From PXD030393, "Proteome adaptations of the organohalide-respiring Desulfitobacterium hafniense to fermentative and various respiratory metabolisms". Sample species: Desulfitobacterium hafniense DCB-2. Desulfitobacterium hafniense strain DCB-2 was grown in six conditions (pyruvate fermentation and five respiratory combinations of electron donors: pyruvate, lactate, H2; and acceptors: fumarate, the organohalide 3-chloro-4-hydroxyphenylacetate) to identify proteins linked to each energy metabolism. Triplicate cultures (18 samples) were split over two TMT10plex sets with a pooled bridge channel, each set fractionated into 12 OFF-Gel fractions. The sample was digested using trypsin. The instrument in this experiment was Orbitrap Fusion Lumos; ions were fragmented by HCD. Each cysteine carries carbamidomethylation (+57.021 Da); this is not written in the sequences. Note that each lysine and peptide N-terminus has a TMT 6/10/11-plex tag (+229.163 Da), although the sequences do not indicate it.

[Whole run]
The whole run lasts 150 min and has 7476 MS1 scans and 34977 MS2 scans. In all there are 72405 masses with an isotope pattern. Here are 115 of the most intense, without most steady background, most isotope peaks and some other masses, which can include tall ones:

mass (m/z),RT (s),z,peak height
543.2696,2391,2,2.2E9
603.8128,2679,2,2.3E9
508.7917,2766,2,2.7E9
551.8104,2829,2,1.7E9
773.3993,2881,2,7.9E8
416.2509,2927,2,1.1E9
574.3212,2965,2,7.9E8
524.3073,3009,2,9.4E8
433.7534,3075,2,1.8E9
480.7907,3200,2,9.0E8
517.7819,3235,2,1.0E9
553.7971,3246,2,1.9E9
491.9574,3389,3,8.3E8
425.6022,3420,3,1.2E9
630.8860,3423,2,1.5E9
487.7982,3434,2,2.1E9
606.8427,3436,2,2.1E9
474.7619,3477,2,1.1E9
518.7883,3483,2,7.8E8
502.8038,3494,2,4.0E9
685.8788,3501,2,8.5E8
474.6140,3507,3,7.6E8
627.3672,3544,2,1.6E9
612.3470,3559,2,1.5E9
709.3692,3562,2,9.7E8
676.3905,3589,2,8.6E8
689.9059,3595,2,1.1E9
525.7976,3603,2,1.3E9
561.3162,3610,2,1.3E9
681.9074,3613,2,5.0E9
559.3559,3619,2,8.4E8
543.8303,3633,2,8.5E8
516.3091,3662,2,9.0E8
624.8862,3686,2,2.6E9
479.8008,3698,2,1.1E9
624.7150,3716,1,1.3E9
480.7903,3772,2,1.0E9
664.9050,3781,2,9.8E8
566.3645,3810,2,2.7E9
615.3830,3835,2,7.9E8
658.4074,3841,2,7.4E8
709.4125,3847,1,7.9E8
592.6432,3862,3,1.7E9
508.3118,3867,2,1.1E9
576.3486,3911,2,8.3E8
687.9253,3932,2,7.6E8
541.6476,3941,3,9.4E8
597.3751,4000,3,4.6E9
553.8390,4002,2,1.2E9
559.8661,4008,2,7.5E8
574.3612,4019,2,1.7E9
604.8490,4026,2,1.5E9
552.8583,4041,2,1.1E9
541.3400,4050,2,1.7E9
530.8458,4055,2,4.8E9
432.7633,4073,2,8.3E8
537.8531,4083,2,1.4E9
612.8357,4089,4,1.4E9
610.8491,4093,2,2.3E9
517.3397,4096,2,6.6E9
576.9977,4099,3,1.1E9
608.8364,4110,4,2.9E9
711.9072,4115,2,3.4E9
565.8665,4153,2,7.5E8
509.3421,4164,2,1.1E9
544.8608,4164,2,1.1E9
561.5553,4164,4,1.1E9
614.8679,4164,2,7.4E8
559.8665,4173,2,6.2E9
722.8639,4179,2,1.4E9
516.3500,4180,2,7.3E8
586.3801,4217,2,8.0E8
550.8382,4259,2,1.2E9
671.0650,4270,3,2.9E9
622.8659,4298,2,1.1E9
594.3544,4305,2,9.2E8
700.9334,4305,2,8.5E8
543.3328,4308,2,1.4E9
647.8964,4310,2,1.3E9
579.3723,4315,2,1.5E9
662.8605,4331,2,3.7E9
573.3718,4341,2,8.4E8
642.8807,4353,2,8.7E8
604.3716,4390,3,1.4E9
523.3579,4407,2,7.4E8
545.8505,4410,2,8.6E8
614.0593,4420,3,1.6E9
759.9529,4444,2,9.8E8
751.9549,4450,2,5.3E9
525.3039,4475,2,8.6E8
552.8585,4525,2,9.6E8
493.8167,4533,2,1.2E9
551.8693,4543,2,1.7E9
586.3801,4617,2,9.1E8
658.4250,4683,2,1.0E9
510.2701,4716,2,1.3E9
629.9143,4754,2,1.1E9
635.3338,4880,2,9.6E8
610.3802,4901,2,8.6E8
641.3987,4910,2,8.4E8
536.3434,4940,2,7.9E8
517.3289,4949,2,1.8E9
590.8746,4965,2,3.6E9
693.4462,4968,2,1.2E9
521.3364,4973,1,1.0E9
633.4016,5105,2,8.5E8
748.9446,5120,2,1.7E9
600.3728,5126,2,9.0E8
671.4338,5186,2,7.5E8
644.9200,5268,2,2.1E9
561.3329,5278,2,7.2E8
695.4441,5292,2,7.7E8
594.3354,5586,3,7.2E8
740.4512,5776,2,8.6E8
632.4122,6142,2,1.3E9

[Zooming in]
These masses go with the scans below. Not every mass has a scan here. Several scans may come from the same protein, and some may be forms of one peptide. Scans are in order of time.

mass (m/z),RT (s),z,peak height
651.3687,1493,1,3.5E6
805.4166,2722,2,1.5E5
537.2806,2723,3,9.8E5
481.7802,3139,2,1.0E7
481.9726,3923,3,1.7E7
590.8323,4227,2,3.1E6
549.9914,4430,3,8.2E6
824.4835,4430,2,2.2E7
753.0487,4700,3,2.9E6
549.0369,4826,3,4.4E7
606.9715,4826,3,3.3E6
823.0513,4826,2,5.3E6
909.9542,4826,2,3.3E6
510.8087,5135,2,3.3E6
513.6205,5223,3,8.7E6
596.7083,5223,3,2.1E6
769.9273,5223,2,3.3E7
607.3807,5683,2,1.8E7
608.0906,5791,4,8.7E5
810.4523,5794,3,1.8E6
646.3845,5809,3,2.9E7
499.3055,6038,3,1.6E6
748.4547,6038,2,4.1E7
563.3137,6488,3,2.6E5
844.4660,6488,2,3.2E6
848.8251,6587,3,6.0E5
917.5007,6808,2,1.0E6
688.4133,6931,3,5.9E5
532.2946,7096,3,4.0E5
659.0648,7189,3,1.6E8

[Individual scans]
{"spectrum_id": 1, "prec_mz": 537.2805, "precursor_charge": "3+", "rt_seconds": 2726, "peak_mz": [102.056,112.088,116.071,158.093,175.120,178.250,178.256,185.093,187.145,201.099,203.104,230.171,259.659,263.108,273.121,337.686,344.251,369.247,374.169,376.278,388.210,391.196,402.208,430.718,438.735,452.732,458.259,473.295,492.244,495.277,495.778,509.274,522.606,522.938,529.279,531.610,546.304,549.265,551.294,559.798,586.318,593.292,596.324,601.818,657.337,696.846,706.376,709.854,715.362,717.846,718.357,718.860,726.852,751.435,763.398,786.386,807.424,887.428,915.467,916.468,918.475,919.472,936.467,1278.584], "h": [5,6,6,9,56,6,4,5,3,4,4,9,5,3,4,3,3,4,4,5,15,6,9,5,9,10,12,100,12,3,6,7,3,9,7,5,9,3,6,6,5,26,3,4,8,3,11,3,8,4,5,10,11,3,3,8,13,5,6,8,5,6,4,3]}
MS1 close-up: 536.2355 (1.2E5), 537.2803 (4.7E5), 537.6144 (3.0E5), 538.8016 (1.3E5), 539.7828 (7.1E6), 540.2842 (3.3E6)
Candidates, best first:
- RCQETLTTTDR (near certain, 99%)
Protein: Queuine tRNA-ribosyltransferase (tgt, B8FQV2)
Ions assigned: 175.120 is y1; 391.196 is y3; 492.244 is y4; 593.292 is y5; 706.376 is y6; 807.424 is y7; 936.467 is y8; 546.304 is b2; 337.686 is b3++; 402.208 is b4++; 452.732 is b5++; 509.274 is b6++; 559.798 is b7++; 718.357 is b10++; 158.093 is y1-NH3; 273.121 is y2-NH3; 374.169 is y3-NH3; 529.279 is b2-NH3; 657.337 is b3-NH3; 786.386 is b4-NH3; 887.428 is b5-NH3; 531.610 is p-NH3+++; 185.093 is internal TT-H2O; 203.104 is internal TT; 102.056 is immonium E; 112.088 is immonium R-NH3; 230.171 is intact tag

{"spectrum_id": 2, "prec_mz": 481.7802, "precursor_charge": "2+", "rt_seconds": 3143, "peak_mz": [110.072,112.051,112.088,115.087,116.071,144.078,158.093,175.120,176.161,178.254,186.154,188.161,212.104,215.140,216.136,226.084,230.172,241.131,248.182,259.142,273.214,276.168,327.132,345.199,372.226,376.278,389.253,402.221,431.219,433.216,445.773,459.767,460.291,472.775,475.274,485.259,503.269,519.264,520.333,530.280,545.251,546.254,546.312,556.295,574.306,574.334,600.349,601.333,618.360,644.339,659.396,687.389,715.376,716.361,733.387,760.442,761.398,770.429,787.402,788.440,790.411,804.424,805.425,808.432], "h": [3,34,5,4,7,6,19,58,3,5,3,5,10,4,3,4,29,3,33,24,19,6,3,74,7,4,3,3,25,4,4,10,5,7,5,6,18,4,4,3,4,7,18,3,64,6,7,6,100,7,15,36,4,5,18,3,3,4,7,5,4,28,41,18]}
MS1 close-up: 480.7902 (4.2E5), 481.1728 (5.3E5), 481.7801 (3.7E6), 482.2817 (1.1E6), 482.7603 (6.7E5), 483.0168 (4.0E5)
Candidates, best first:
- N[+0.9840]GTALTR (near certain, 99%)
Protein: Queuine tRNA-ribosyltransferase (tgt, B8FQV2)
Ions assigned: 175.120 is y1; 276.168 is y2; 389.253 is y3; 460.291 is y4; 618.360 is y6; 345.199 is b1; 402.221 is b2; 503.269 is b3; 574.306 is b4; 687.389 is b5; 788.440 is b6; 158.093 is y1-NH3; 259.142 is y2-NH3; 372.226 is y3-NH3; 600.349 is y6-H2O; 601.333 is y6-NH3; 485.259 is b3-H2O; 556.295 is b4-H2O; 770.429 is b6-H2O; 475.274 is a3; 546.312 is a4; 659.396 is a5; 760.442 is a6; 472.775 is p-H2O++; 215.140 is internal LT; 112.088 is immonium R-NH3; 230.172 is intact tag

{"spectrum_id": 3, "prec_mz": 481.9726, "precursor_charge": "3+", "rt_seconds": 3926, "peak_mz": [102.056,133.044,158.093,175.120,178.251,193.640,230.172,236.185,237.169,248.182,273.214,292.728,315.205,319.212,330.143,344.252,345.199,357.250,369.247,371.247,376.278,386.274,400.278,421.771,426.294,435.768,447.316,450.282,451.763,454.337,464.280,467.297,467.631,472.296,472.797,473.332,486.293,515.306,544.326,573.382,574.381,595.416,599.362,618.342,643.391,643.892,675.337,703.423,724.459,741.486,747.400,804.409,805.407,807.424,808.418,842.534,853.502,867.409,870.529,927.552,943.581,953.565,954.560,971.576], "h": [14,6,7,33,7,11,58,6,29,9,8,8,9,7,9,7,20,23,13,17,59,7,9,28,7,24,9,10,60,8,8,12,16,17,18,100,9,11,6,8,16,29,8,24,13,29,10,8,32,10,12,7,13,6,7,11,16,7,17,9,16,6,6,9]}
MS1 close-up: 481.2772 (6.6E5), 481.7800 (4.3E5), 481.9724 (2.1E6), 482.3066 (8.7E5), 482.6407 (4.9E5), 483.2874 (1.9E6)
Candidates, best first:
- RILEETPK (near certain, 99%)
Protein: Peptidase M16 domain protein (Dhaf_3667, B8FQZ7)
Ions assigned: 376.278 is y1; 473.332 is y2; 237.169 is y2++; 574.381 is y3; 703.423 is y4; 386.274 is b1; 193.640 is b1++; 741.486 is b4; 371.247 is b4++; 870.529 is b5; 435.768 is b5++; 971.576 is b6; 486.293 is b6++; 595.416 is b3-NH3; 724.459 is b4-NH3; 853.502 is b5-NH3; 953.565 is b6-H2O; 954.560 is b6-NH3; 842.534 is a5; 943.581 is a6; 102.056 is immonium E; 230.172 is intact tag

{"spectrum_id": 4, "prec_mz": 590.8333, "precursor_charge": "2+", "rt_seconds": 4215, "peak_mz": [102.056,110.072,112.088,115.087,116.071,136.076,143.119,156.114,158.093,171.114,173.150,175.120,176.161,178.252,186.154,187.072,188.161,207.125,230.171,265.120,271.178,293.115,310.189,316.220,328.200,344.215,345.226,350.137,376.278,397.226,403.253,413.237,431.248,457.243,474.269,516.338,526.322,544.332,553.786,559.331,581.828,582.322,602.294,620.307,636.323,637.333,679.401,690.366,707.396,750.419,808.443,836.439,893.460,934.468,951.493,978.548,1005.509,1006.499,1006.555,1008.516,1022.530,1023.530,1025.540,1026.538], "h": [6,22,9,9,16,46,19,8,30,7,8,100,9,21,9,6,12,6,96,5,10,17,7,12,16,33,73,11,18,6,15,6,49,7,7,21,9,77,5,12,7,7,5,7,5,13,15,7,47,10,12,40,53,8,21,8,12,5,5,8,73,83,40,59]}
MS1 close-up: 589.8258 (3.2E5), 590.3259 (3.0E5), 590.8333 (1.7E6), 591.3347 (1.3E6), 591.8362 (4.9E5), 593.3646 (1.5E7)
Candidates, best first:
- NSLYEGLR (near certain, 99%)
Protein: GCN5-related N-acetyltransferase (Dhaf_3092, B8G054)
Ions assigned: 175.120 is y1; 345.226 is y3; 474.269 is y4; 637.333 is y5; 750.419 is y6; 344.215 is b1; 431.248 is b2; 544.332 is b3; 707.396 is b4; 836.439 is b5; 893.460 is b6; 1006.555 is b7; 158.093 is y1-NH3; 271.178 is y2-NH3; 328.200 is y3-NH3; 457.243 is y4-NH3; 620.307 is y5-NH3; 413.237 is b2-H2O; 526.322 is b3-H2O; 690.366 is b4-NH3; 316.220 is a1; 403.253 is a2; 516.338 is a3; 679.401 is a4; 808.443 is a5; 978.548 is a7; 581.828 is p-H2O++; 582.322 is p-NH3++; 143.119 is internal GL-CO; 171.114 is internal GL; 187.072 is internal EG; 265.120 is internal YE-CO; 293.115 is internal YE; 350.137 is internal YEG; 102.056 is immonium E; 112.088 is immonium R-NH3; 136.076 is immonium Y; 230.171 is intact tag

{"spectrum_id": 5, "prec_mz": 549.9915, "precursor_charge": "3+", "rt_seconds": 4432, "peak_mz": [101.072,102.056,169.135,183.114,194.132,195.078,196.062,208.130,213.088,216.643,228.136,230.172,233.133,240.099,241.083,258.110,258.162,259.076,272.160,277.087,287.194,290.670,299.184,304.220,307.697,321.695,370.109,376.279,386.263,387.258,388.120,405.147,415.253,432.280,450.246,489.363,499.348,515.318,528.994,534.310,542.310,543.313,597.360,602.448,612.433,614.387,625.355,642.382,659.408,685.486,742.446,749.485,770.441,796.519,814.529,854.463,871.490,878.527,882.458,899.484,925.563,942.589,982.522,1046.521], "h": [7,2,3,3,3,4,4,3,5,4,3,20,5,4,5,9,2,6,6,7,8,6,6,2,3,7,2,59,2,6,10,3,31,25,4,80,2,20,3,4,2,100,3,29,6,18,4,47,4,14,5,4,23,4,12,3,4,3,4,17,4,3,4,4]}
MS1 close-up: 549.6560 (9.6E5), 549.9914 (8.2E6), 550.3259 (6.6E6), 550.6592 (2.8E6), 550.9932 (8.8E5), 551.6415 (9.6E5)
Candidates, best first:
- GQQVQEM[+15.9949]ILK (near certain, 99%)
Protein: Peptidase M16 domain protein (Dhaf_3667, B8FQZ7)
Ions assigned: 376.279 is y1; 489.363 is y2; 602.448 is y3; 749.485 is y4; 878.527 is y5; 287.194 is b1; 415.253 is b2; 543.313 is b3; 642.382 is b4; 770.441 is b5; 899.484 is b6; 1046.521 is b7; 685.486 is y4-CH4SO; 814.529 is y5-CH4SO; 942.589 is y6-CH4SO; 625.355 is b4-NH3; 882.458 is b6-NH3; 982.522 is b7-CH4SO; 387.258 is a2; 515.318 is a3; 614.387 is a4; 742.446 is a5; 871.490 is a6; 228.136 is internal QV; 240.099 is internal QE-H2O; 258.110 is internal QE; 259.076 is internal EM[+15.9949]-H2O; 277.087 is internal EM[+15.9949]; 405.147 is internal QEM[+15.9949]; 101.072 is immonium Q; 102.056 is immonium E; 230.172 is intact tag

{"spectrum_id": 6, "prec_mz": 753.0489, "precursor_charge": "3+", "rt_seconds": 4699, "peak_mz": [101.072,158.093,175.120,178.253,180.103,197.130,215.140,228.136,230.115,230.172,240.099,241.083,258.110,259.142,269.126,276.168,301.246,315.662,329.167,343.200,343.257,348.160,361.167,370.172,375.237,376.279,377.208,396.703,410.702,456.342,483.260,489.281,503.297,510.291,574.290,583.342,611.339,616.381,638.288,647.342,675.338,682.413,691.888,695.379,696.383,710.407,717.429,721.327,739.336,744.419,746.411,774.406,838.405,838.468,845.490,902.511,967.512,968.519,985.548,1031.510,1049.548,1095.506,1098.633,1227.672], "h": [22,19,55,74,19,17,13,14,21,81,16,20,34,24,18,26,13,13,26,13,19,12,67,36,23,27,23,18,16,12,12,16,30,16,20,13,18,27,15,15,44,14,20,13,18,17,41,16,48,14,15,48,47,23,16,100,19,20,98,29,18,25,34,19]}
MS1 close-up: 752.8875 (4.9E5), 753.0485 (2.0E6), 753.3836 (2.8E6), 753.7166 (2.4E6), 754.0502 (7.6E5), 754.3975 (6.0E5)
Candidates, best first:
- M[+31.9898]MNTVQEIM[+15.9949]GQTLQVTR (toss-up, 50%)
- MM[+31.9898]NTVQEIM[+15.9949]GQTLQVTR (long shot, 35%)
The peaks do not settle the modification site.
Protein: GntR domain protein (Dhaf_4519, B8FWM2)
Ions assigned (top candidate): 175.120 is y1; 276.168 is y2; 375.237 is y3; 503.297 is y4; 616.381 is y5; 717.429 is y6; 845.490 is y7; 902.511 is y8; 1049.548 is y9; 638.288 is b3; 739.336 is b4; 838.405 is b5; 1095.506 is b7; 158.093 is y1-NH3; 259.142 is y2-NH3; 985.548 is y9-CH4SO; 1098.633 is y10-CH4SO; 1227.672 is y11-CH4SO; 721.327 is b4-H2O; 343.200 is internal QTL; 101.072 is immonium Q; 230.172 is intact tag

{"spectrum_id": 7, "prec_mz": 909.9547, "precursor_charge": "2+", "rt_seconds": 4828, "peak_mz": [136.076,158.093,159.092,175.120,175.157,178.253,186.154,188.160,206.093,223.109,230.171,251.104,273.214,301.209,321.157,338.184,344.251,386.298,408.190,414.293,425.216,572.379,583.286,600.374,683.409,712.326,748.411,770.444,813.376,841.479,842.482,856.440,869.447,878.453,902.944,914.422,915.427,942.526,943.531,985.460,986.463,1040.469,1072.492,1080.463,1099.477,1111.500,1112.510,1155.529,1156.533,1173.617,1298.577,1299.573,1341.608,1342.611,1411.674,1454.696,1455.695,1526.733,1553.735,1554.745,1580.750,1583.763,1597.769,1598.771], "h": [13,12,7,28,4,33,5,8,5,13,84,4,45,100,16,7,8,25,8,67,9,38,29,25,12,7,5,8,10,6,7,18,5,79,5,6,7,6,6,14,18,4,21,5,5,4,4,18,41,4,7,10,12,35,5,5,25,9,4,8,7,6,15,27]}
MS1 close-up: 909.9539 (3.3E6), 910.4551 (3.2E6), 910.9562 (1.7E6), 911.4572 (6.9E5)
Candidates, best first:
- ALWM[+15.9949]SATTEGTSYR (near certain, 99%)
Protein: GntR domain protein (Dhaf_4519, B8FWM2)
Ions assigned: 175.120 is y1; 338.184 is y2; 425.216 is y3; 583.286 is y5; 712.326 is y6; 813.376 is y7; 914.422 is y8; 985.460 is y9; 1072.492 is y10; 301.209 is b1; 414.293 is b2; 600.374 is b3; 158.093 is y1-NH3; 321.157 is y2-NH3; 408.190 is y3-NH3; 1155.529 is y11-CH4SO; 1341.608 is y12-CH4SO; 1454.696 is y13-CH4SO; 683.409 is b4-CH4SO; 770.444 is b5-CH4SO; 841.479 is b6-CH4SO; 942.526 is b7-CH4SO; 273.214 is a1; 386.298 is a2; 572.379 is a3; 223.109 is internal SY-CO; 251.104 is internal SY; 136.076 is immonium Y; 159.092 is immonium W; 230.171 is intact tag; 915.427 is y8 M+1; 943.531 is b7-CH4SO M+1

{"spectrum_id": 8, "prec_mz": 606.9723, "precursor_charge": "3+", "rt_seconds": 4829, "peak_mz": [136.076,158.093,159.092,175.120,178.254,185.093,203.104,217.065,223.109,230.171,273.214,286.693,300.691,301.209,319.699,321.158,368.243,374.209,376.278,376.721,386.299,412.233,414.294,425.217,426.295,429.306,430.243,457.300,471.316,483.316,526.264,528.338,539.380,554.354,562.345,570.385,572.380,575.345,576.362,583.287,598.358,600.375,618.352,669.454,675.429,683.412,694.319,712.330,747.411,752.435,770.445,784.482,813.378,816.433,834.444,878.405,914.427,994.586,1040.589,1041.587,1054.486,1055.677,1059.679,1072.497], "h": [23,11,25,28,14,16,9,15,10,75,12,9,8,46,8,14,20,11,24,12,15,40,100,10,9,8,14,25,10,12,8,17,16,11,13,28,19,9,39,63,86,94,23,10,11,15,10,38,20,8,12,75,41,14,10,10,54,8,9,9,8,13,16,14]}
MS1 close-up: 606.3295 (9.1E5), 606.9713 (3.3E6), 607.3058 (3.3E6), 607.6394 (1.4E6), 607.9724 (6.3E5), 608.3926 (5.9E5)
Same neutral mass as scan 7, at another charge and at about the same time. The peaks in common include scan 7's b3, y1, y3, y5, y6, y7, y8 and y10.
Candidates, best first:
- ALWM[+15.9949]SATTEGTSYR (near certain, 99%)
Protein: GntR domain protein (Dhaf_4519, B8FWM2)
Ions assigned: 175.120 is y1; 425.217 is y3; 526.264 is y4; 583.287 is y5; 712.330 is y6; 813.378 is y7; 914.427 is y8; 1072.497 is y10; 301.209 is b1; 414.294 is b2; 600.375 is b3; 747.411 is b4; 834.444 is b5; 158.093 is y1-NH3; 321.158 is y2-NH3; 694.319 is y6-H2O; 1054.486 is y10-H2O; 683.412 is b4-CH4SO; 770.445 is b5-CH4SO; 816.433 is b5-H2O; 273.214 is a1; 386.299 is a2; 572.380 is a3; 185.093 is internal TT-H2O; 203.104 is internal TT; 136.076 is immonium Y; 159.092 is immonium W; 230.171 is intact tag

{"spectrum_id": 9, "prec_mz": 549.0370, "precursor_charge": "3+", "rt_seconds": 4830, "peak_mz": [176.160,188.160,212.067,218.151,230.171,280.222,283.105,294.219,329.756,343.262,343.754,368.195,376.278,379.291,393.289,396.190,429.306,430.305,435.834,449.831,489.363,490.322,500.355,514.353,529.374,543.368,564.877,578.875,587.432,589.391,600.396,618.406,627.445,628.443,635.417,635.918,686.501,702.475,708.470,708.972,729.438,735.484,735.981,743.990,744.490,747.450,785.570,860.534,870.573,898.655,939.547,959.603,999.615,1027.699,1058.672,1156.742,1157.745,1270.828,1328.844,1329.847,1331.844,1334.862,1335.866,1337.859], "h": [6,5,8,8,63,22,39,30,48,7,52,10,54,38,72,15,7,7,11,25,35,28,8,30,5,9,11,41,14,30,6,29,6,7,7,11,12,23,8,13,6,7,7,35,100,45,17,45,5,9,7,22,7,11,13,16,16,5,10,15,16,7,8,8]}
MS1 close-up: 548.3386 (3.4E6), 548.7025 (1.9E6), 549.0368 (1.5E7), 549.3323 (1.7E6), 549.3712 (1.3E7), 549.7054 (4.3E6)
Candidates, best first:
- KVVIEEIK (near certain, 99%)
Protein: Peptidase M16 domain protein (Dhaf_3667, B8FQZ7)
Ions assigned: 376.278 is y1; 489.363 is y2; 618.406 is y3; 747.450 is y4; 860.534 is y5; 959.603 is y6; 1058.672 is y7; 587.432 is b1; 294.219 is b1++; 686.501 is b2; 343.754 is b2++; 785.570 is b3; 393.289 is b3++; 898.655 is b4; 449.831 is b4++; 1027.699 is b5; 514.353 is b5++; 1156.742 is b6; 578.875 is b6++; 635.417 is b7++; 600.396 is y3-H2O; 729.438 is y4-H2O; 230.171 is intact tag; 635.918 is b7++ M+1; 1157.745 is b6 M+1

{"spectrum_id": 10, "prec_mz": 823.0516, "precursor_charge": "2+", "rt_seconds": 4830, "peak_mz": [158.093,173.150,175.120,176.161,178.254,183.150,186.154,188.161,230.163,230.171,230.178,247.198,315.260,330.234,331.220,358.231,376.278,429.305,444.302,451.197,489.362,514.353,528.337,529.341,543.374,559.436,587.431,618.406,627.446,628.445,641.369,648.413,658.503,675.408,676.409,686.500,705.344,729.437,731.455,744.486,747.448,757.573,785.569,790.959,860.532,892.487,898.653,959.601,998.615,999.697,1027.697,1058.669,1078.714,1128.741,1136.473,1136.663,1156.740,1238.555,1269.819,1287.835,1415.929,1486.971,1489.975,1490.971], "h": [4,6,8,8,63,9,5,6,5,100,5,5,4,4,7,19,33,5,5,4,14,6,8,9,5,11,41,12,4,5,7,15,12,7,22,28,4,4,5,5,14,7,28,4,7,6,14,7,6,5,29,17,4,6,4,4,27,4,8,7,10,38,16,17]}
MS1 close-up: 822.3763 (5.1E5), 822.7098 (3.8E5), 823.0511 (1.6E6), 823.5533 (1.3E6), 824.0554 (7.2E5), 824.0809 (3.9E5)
Same neutral mass as scan 9, at another charge and at about the same time. Recurring here: scan 9's b6, y1, y2, y3, y4, y5, y6 and y7.
Candidates, best first:
- KVVIEEIK (near certain, 99%)
Protein: Peptidase M16 domain protein (Dhaf_3667, B8FQZ7)
Ions assigned: 376.278 is y1; 489.362 is y2; 618.406 is y3; 747.448 is y4; 860.532 is y5; 959.601 is y6; 1058.669 is y7; 587.431 is b1; 686.500 is b2; 785.569 is b3; 898.653 is b4; 1027.697 is b5; 514.353 is b5++; 1156.740 is b6; 1269.819 is b7; 729.437 is y4-H2O; 559.436 is a1; 658.503 is a2; 757.573 is a3; 999.697 is a5; 1128.741 is a6; 230.171 is intact tag

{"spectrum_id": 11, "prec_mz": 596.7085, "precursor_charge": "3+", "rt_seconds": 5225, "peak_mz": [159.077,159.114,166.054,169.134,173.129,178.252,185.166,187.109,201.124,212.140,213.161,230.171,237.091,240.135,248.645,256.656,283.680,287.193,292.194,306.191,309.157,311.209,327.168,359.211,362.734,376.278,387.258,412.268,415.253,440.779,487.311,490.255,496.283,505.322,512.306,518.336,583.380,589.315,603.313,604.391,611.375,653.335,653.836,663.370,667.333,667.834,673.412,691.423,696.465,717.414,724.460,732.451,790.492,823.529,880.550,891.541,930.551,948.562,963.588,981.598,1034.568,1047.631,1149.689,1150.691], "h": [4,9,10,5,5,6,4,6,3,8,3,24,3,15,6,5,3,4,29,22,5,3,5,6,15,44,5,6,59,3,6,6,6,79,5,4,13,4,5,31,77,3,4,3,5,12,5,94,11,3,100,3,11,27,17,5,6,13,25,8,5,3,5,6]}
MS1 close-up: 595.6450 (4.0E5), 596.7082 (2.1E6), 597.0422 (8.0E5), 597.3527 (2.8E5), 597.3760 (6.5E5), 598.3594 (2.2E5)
Candidates, best first:
- RTTEIILDQIK (very likely, 90%)
Protein: GntR domain protein (Dhaf_4519, B8FWM2)
Ions assigned: 376.278 is y1; 732.451 is y4; 717.414 is b4; 359.211 is b4++; 230.171 is intact tag

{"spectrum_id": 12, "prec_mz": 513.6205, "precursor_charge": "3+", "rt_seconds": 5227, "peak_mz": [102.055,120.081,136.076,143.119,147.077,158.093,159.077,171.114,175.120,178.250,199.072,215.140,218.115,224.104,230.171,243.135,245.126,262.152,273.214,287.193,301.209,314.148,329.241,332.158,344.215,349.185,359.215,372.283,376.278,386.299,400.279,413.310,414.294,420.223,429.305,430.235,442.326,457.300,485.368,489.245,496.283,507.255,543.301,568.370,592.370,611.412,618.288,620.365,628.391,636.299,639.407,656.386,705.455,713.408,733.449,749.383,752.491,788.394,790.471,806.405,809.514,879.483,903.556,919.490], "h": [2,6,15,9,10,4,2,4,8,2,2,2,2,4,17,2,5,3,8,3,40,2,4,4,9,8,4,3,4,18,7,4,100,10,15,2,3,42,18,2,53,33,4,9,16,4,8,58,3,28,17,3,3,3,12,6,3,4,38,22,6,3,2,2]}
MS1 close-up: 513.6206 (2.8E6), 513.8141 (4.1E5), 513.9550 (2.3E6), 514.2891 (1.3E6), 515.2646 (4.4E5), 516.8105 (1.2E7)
Candidates, best first:
- GGLYLGLESASSR (near certain, 99%)
Protein: Peptidase M16 domain protein (Dhaf_3667, B8FQZ7)
Ions assigned: 175.120 is y1; 262.152 is y2; 349.185 is y3; 420.223 is y4; 507.255 is y5; 636.299 is y6; 749.383 is y7; 806.405 is y8; 919.490 is y9; 287.193 is b1; 344.215 is b2; 457.300 is b3; 620.365 is b4; 733.449 is b5; 790.471 is b6; 903.556 is b7; 158.093 is y1-NH3; 245.126 is y2-NH3; 332.158 is y3-NH3; 489.245 is y5-H2O; 618.288 is y6-H2O; 788.394 is y8-H2O; 429.305 is a3; 592.370 is a4; 705.455 is a5; 143.119 is internal GL-CO; 159.077 is internal SA; 171.114 is internal GL; 215.140 is internal LE-CO; 243.135 is internal LE; 102.055 is immonium E; 136.076 is immonium Y; 230.171 is intact tag

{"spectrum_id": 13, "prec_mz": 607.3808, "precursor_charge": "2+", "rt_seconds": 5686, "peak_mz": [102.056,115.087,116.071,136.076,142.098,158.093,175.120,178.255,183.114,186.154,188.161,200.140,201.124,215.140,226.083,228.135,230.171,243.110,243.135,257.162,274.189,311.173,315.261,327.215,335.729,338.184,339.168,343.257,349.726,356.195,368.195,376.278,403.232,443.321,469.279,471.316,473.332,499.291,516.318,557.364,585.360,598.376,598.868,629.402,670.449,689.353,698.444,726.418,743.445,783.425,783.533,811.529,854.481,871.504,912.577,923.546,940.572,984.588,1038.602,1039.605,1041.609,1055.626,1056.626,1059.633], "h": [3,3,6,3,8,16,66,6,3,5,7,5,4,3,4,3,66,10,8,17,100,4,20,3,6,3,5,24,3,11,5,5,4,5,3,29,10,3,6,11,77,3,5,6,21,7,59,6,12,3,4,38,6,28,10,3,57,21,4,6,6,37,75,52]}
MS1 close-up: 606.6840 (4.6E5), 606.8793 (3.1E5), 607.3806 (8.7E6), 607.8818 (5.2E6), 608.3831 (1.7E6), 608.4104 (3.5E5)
Candidates, best first:
- LQNILEVR (near certain, 99%)
Protein: GntR domain protein (Dhaf_4519, B8FWM2)
Ions assigned: 175.120 is y1; 274.189 is y2; 403.232 is y3; 516.318 is y4; 629.402 is y5; 743.445 is y6; 871.504 is y7; 343.257 is b1; 471.316 is b2; 585.360 is b3; 698.444 is b4; 811.529 is b5; 940.572 is b6; 158.093 is y1-NH3; 257.162 is y2-NH3; 499.291 is y4-NH3; 726.418 is y6-NH3; 854.481 is y7-NH3; 923.546 is b6-NH3; 315.261 is a1; 443.321 is a2; 557.364 is a3; 670.449 is a4; 783.533 is a5; 912.577 is a6; 598.376 is p-H2O++; 598.868 is p-NH3++; 200.140 is internal NI-CO; 215.140 is internal LE-CO; 228.135 is internal NI; 243.110 is internal QN; 243.135 is internal LE; 356.195 is internal QNI; 469.279 is internal QNIL; 102.056 is immonium E; 230.171 is intact tag

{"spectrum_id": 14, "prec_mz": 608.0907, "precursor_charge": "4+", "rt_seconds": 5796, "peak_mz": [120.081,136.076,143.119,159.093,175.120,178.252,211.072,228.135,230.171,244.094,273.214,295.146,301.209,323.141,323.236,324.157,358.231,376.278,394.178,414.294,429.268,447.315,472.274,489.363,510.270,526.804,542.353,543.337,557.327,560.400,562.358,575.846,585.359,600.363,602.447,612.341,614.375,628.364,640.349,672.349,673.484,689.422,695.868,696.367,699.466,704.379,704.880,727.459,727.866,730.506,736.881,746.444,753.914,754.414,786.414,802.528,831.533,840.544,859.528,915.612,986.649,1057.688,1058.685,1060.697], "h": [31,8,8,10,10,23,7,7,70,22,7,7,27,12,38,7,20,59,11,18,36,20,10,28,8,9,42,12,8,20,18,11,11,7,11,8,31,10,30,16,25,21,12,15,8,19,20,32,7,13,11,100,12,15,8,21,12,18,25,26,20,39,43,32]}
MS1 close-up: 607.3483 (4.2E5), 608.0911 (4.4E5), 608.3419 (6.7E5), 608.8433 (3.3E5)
Candidates, best first:
- QALFGIVQGSM[+15.9949]YEDLRK (near certain, 98%)
Protein: Queuine tRNA-ribosyltransferase (tgt, B8FQV2)
Ions assigned: 376.278 is y1; 323.236 is y3++; 526.804 is y6++; 672.349 is y9++; 358.231 is b1; 429.268 is b2; 542.353 is b3; 689.422 is b4; 746.444 is b5; 859.528 is b6; 640.349 is y9-CH4SO++; 727.866 is y10-NH3++; 831.533 is a6; 120.081 is immonium F; 136.076 is immonium Y; 230.171 is intact tag

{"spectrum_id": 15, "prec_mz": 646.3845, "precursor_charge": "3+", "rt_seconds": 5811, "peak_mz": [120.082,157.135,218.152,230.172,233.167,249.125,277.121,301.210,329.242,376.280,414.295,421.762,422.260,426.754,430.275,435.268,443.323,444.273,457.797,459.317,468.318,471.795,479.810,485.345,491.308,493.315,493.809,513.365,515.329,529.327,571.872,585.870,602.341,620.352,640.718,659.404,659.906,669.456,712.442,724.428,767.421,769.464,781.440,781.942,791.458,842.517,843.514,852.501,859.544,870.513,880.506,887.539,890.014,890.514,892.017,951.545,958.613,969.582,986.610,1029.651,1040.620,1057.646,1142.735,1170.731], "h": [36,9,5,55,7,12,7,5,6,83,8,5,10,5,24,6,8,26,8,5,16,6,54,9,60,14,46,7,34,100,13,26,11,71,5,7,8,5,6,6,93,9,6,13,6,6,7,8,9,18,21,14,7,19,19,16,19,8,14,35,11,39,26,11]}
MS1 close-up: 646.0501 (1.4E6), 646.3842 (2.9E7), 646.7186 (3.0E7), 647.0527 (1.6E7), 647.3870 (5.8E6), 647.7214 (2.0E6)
Candidates, best first:
- VRPFGTVAIFEDK (near certain, 99%)
Protein: Pyridoxamine 5'-phosphate oxidase-related FMN-binding (Dhaf_2119, B8FS17)
Ions assigned: 376.280 is y1; 491.308 is y2; 620.352 is y3; 767.421 is y4; 880.506 is y5; 951.545 is y6; 329.242 is b1; 485.345 is b2; 887.539 is b6; 444.273 is b6++; 986.610 is b7; 493.809 is b7++; 1057.646 is b8; 529.327 is b8++; 1170.731 is b9; 585.870 is b9++; 659.404 is b10++; 781.440 is b12++; 602.341 is y3-H2O; 468.318 is b2-NH3; 712.442 is b4-NH3; 769.464 is b5-NH3; 870.513 is b6-NH3; 435.268 is b6-H2O++; 969.582 is b7-NH3; 1040.620 is b8-NH3; 859.544 is a6; 958.613 is a7; 1029.651 is a8; 1142.735 is a9; 640.718 is p-NH3+++; 249.125 is internal FE-CO; 277.121 is internal FE; 120.082 is immonium F; 230.172 is intact tag; 659.906 is b10++ M+1

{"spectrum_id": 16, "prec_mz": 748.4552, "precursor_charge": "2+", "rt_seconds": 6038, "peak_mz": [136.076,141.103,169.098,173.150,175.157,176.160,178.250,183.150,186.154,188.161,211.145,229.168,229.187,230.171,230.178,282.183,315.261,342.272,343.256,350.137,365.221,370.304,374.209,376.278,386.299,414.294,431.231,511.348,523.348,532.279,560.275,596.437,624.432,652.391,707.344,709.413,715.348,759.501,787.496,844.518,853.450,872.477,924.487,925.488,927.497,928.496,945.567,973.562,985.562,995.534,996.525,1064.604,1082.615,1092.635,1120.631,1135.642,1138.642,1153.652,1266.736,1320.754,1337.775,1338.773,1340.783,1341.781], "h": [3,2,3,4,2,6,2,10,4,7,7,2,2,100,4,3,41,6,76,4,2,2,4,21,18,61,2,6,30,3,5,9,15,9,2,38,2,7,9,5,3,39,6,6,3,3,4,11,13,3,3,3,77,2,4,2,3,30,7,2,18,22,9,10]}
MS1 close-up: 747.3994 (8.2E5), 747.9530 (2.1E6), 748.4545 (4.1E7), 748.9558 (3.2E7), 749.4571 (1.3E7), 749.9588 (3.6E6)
Candidates, best first:
- LAPLYGEFK (near certain, 99%)
Protein: Peptidase M16 domain protein (Dhaf_3667, B8FQZ7)
Ions assigned: 376.278 is y1; 523.348 is y2; 652.391 is y3; 709.413 is y4; 872.477 is y5; 985.562 is y6; 1082.615 is y7; 1153.652 is y8; 343.256 is b1; 414.294 is b2; 511.348 is b3; 624.432 is b4; 787.496 is b5; 844.518 is b6; 973.562 is b7; 1120.631 is b8; 1064.604 is y7-H2O; 1135.642 is y8-H2O; 315.261 is a1; 386.299 is a2; 596.437 is a4; 759.501 is a5; 945.567 is a7; 1092.635 is a8; 141.103 is internal AP-CO; 169.098 is internal AP; 183.150 is internal PL-CO; 211.145 is internal PL; 282.183 is internal APL; 350.137 is internal YGE; 374.209 is internal PLY; 431.231 is internal PLYG; 560.275 is internal PLYGE; 707.344 is internal PLYGEF; 136.076 is immonium Y; 230.171 is intact tag

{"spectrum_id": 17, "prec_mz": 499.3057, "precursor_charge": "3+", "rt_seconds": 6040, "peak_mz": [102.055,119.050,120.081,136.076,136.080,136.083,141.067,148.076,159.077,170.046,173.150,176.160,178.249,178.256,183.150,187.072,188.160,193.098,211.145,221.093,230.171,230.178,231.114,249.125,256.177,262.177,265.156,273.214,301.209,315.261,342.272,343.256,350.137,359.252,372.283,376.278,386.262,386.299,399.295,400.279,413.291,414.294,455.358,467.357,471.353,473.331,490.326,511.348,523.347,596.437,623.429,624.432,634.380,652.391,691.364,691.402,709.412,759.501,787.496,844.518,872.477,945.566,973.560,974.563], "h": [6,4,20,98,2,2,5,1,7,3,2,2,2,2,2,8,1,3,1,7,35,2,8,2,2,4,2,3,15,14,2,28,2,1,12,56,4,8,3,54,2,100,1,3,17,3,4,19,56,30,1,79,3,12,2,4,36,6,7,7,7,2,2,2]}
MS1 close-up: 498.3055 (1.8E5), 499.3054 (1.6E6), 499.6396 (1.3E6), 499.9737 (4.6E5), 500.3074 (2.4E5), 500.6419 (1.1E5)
The same neutral mass as scan 16, in a different charge state and at about the same time. Recurring here: scan 16's b5, b6, b7, y1, y2, y3, y4 and y5.
Candidates, best first:
- LAPLYGEFK (near certain, 99%)
Protein: Peptidase M16 domain protein (Dhaf_3667, B8FQZ7)
Ions assigned: 376.278 is y1; 523.347 is y2; 262.177 is y2++; 652.391 is y3; 709.412 is y4; 872.477 is y5; 343.256 is b1; 414.294 is b2; 511.348 is b3; 624.432 is b4; 787.496 is b5; 844.518 is b6; 973.560 is b7; 359.252 is y1-NH3; 634.380 is y3-H2O; 691.402 is y4-H2O; 315.261 is a1; 386.299 is a2; 596.437 is a4; 759.501 is a5; 945.566 is a7; 159.077 is internal GE-CO; 183.150 is internal PL-CO; 187.072 is internal GE; 193.098 is internal YG-CO; 211.145 is internal PL; 221.093 is internal YG; 350.137 is internal YGE; 102.055 is immonium E; 120.081 is immonium F; 136.076 is immonium Y; 230.171 is intact tag; 974.563 is b7 M+1

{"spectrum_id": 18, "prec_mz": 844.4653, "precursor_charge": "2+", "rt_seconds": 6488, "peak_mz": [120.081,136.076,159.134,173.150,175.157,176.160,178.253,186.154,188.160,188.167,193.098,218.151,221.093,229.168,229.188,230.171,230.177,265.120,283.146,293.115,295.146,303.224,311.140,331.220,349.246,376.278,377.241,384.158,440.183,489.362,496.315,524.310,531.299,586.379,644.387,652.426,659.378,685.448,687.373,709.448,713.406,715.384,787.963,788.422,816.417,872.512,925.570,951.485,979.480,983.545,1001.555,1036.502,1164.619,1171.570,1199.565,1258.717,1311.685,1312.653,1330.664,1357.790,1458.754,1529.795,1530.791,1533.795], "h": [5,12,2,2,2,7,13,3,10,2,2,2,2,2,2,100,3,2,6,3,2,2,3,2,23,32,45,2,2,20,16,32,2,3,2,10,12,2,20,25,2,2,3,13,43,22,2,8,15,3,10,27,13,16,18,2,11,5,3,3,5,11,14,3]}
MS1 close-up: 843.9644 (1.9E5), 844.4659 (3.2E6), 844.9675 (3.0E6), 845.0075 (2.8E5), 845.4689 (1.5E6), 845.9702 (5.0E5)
Candidates, best first:
- FFYEYGYLK (near certain, 99%)
Protein: Queuine tRNA-ribosyltransferase (tgt, B8FQV2)
Ions assigned: 376.278 is y1; 489.362 is y2; 652.426 is y3; 709.448 is y4; 872.512 is y5; 1001.555 is y6; 1164.619 is y7; 1311.685 is y8; 377.241 is b1; 524.310 is b2; 687.373 is b3; 816.417 is b4; 979.480 is b5; 1036.502 is b6; 1199.565 is b7; 1312.653 is b8; 983.545 is y6-H2O; 349.246 is a1; 496.315 is a2; 659.378 is a3; 788.422 is a4; 951.485 is a5; 1171.570 is a7; 193.098 is internal YG-CO; 221.093 is internal YG; 265.120 is internal YE-CO; 283.146 is internal FY-CO; 293.115 is internal YE; 311.140 is internal FY; 384.158 is internal YGY; 440.183 is internal FYE; 120.081 is immonium F; 136.076 is immonium Y; 230.171 is intact tag

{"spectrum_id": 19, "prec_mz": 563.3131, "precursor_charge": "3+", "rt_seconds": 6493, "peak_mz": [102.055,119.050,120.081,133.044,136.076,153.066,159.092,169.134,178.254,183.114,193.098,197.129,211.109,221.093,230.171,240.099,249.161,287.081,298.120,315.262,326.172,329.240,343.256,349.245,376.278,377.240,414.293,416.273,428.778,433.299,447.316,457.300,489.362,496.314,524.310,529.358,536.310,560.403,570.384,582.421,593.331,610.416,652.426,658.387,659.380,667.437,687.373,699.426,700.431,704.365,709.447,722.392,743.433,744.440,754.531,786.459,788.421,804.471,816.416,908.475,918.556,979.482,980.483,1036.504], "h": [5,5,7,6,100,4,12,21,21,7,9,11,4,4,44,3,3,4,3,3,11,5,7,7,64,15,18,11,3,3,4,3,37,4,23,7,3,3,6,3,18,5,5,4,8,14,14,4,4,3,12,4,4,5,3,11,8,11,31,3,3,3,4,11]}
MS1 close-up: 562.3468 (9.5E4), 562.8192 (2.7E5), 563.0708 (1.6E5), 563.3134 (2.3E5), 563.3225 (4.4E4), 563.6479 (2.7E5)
The same neutral mass as scan 18, at another charge and at about the same time. Shared peaks include that scan's b3, b4, b5, b6, y1, y2, y3 and y4.
Candidates, best first:
- FFYEYGYLK (near certain, 99%)
Protein: Queuine tRNA-ribosyltransferase (tgt, B8FQV2)
Ions assigned: 376.278 is y1; 489.362 is y2; 652.426 is y3; 709.447 is y4; 377.240 is b1; 524.310 is b2; 687.373 is b3; 816.416 is b4; 979.482 is b5; 1036.504 is b6; 349.245 is a1; 496.314 is a2; 659.380 is a3; 788.421 is a4; 193.098 is internal YG-CO; 221.093 is internal YG; 102.055 is immonium E; 120.081 is immonium F; 136.076 is immonium Y; 230.171 is intact tag; 980.483 is b5 M+1

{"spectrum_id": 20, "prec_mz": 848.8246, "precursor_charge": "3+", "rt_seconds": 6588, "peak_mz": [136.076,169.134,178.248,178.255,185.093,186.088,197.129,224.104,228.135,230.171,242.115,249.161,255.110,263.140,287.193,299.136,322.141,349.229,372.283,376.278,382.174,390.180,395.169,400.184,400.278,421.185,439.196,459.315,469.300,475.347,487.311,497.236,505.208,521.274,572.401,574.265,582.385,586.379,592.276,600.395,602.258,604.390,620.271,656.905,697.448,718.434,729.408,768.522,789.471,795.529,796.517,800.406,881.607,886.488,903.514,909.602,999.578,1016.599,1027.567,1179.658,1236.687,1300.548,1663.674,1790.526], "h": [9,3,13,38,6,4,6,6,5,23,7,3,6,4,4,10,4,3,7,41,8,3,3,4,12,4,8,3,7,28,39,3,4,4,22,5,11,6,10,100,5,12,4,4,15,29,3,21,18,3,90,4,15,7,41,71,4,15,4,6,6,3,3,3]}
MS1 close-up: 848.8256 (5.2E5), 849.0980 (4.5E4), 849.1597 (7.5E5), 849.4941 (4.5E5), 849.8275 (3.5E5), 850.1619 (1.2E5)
Candidates, best first:
- GISLPVLPSGGTGYINANEVK (near certain, 99%)
Protein: Extracellular solute-binding protein family 5 (Dhaf_0035, B8FXZ9)
Ions assigned: 376.278 is y1; 475.347 is y2; 604.390 is y3; 718.434 is y4; 789.471 is y5; 903.514 is y6; 1016.599 is y7; 1179.658 is y8; 1236.687 is y9; 287.193 is b1; 400.278 is b2; 487.311 is b3; 600.395 is b4; 697.448 is b5; 796.517 is b6; 909.602 is b7; 586.379 is y3-H2O; 886.488 is y6-NH3; 999.578 is y7-NH3; 469.300 is b3-H2O; 582.385 is b4-H2O; 372.283 is a2; 459.315 is a3; 572.401 is a4; 768.522 is a6; 881.607 is a7; 169.134 is internal PV-CO; 185.093 is internal PS; 186.088 is internal NA; 197.129 is internal PV; 224.104 is internal PSG-H2O; 228.135 is internal IN; 242.115 is internal PSG; 299.136 is internal PSGG; 322.141 is internal TGY; 400.184 is internal PSGGT; 136.076 is immonium Y; 230.171 is intact tag

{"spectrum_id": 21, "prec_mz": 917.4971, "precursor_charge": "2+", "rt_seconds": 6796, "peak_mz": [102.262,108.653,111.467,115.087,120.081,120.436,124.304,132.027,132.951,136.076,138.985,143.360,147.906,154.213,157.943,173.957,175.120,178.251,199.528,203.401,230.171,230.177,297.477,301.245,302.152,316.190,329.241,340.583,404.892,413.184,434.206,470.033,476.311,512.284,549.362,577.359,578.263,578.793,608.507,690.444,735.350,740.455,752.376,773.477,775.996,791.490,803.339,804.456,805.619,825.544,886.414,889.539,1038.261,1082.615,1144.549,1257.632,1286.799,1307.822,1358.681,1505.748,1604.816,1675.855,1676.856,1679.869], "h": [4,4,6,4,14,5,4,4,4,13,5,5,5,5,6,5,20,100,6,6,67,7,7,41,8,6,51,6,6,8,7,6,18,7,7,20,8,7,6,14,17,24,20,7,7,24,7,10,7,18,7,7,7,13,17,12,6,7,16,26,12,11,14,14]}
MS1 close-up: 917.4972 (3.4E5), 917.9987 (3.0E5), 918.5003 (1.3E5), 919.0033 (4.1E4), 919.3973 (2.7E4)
Candidates, best first:
- VFTLTYQPGFFER (near certain, 99%)
Protein: GCN5-related N-acetyltransferase (Dhaf_3092, B8G054)
Ions assigned: 175.120 is y1; 752.376 is y6; 1144.549 is y9; 1257.632 is y10; 1358.681 is y11; 1505.748 is y12; 329.241 is b1; 476.311 is b2; 577.359 is b3; 690.444 is b4; 791.490 is b5; 1082.615 is b7; 434.206 is y3-NH3; 735.350 is y6-NH3; 773.477 is b5-H2O; 301.245 is a1; 549.362 is a3; 302.152 is internal PGF; 316.190 is internal TLT; 578.263 is internal PGFFE; 120.081 is immonium F; 136.076 is immonium Y; 230.171 is intact tag

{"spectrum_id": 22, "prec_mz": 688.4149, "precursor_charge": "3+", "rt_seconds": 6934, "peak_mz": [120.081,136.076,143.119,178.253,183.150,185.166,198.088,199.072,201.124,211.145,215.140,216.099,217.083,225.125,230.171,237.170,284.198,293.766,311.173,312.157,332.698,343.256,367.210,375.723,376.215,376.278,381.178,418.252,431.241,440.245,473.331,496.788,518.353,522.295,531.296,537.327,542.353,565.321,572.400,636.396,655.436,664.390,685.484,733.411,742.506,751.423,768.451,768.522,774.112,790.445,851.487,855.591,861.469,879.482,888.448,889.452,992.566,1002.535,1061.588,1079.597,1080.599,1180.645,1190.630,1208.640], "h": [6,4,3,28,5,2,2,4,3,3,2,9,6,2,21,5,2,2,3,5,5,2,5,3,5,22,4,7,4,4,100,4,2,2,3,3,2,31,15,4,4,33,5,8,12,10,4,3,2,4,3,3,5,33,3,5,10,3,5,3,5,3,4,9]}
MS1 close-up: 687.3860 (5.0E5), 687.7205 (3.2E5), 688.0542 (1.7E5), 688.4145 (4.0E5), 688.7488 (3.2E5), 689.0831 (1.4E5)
Candidates, best first:
- STFVSQLSEIGIVPK (near certain, 99%)
Protein: Extracellular solute-binding protein family 5 (Dhaf_0035, B8FXZ9)
Ions assigned: 376.278 is y1; 473.331 is y2; 237.170 is y2++; 572.400 is y3; 685.484 is y4; 742.506 is y5; 855.591 is y6; 418.252 is b2; 565.321 is b3; 664.390 is b4; 751.423 is b5; 879.482 is b6; 992.566 is b7; 1079.597 is b8; 1208.640 is b9; 733.411 is b5-H2O; 861.469 is b6-H2O; 1061.588 is b8-H2O; 1190.630 is b9-H2O; 537.327 is a3; 636.396 is a4; 851.487 is a6; 1180.645 is a9; 198.088 is internal SQ-H2O; 199.072 is internal SE-H2O; 201.124 is internal LS; 216.099 is internal SQ; 217.083 is internal SE; 284.198 is internal IGI; 120.081 is immonium F; 230.171 is intact tag

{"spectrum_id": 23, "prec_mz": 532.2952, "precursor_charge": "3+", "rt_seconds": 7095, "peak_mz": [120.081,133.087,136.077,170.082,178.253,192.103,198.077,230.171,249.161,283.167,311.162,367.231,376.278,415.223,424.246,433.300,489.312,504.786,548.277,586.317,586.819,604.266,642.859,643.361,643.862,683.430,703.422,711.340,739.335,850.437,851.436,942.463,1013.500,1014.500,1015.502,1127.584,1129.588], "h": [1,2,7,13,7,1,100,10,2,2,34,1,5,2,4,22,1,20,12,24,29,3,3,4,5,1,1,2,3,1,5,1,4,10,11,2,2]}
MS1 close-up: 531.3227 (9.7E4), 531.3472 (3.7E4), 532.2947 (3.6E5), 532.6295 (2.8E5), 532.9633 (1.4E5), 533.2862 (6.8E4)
Candidates, best first: no peptide assigned

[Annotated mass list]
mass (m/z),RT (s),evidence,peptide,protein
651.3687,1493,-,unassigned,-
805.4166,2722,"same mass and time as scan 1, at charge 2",RCQETLTTTDR,tgt
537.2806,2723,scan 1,RCQETLTTTDR,tgt
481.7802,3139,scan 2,N[+0.9840]GTALTR,tgt
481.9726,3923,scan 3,RILEETPK,Peptidase M16 domain protein (B8FQZ7)
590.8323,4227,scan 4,NSLYEGLR,GCN5-related N-acetyltransferase (B8G054)
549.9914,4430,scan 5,GQQVQEM[+15.9949]ILK,Peptidase M16 domain protein (B8FQZ7)
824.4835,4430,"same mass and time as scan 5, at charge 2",GQQVQEM[+15.9949]ILK,Peptidase M16 domain protein (B8FQZ7)
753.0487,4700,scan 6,M[+31.9898]MNTVQEIM[+15.9949]GQTLQVTR (site uncertain),GntR domain protein (B8FWM2)
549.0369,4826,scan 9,KVVIEEIK,Peptidase M16 domain protein (B8FQZ7)
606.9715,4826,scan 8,ALWM[+15.9949]SATTEGTSYR,GntR domain protein (B8FWM2)
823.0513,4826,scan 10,KVVIEEIK,Peptidase M16 domain protein (B8FQZ7)
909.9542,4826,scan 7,ALWM[+15.9949]SATTEGTSYR,GntR domain protein (B8FWM2)
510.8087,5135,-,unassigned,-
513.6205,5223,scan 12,GGLYLGLESASSR,Peptidase M16 domain protein (B8FQZ7)
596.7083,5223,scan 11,RTTEIILDQIK,GntR domain protein (B8FWM2)
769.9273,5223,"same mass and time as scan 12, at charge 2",GGLYLGLESASSR,Peptidase M16 domain protein (B8FQZ7)
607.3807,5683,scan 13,LQNILEVR,GntR domain protein (B8FWM2)
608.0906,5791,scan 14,QALFGIVQGSM[+15.9949]YEDLRK,tgt
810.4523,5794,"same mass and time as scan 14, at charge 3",QALFGIVQGSM[+15.9949]YEDLRK,tgt
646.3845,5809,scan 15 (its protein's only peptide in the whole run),VRPFGTVAIFEDK,Pyridoxamine 5'-phosphate oxidase-related FMN-binding (B8FS17) (rests on one peptide)
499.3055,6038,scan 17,LAPLYGEFK,Peptidase M16 domain protein (B8FQZ7)
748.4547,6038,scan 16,LAPLYGEFK,Peptidase M16 domain protein (B8FQZ7)
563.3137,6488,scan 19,FFYEYGYLK,tgt
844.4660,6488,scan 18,FFYEYGYLK,tgt
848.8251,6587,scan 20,GISLPVLPSGGTGYINANEVK,Extracellular solute-binding protein family 5 (B8FXZ9)
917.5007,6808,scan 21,VFTLTYQPGFFER,GCN5-related N-acetyltransferase (B8G054)
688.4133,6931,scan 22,STFVSQLSEIGIVPK,Extracellular solute-binding protein family 5 (B8FXZ9)
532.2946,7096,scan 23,unassigned,-
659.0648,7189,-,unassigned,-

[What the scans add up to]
- Scans 1, 2, 14, 18 and 19: 4 peptides of Queuine tRNA-ribosyltransferase (tgt, B8FQV2). These scans cover residues 172-199, 277-283 and 364-372 of its 372 residues.
- Scans 3, 5, 9, 10, 12, 16 and 17: 5 peptides of Peptidase M16 domain protein (Dhaf_3667, B8FQZ7). These scans cover residues 121-128, 201-209, 214-231 and 341-353 of its 424 residues.
- Scans 4 and 21: 2 peptides of GCN5-related N-acetyltransferase (Dhaf_3092, B8G054). These scans cover residues 33-40 and 101-113 of its 150 residues.
- Scans 6, 7, 8, 11 and 13: 4 peptides of GntR domain protein (Dhaf_4519, B8FWM2). These scans cover residues 10-20, 97-104 and 167-197 of its 240 residues.
- Scans 20 and 22: 2 peptides of Extracellular solute-binding protein family 5 (Dhaf_0035, B8FXZ9). These scans cover residues 165-179 and 273-293 of its 546 residues.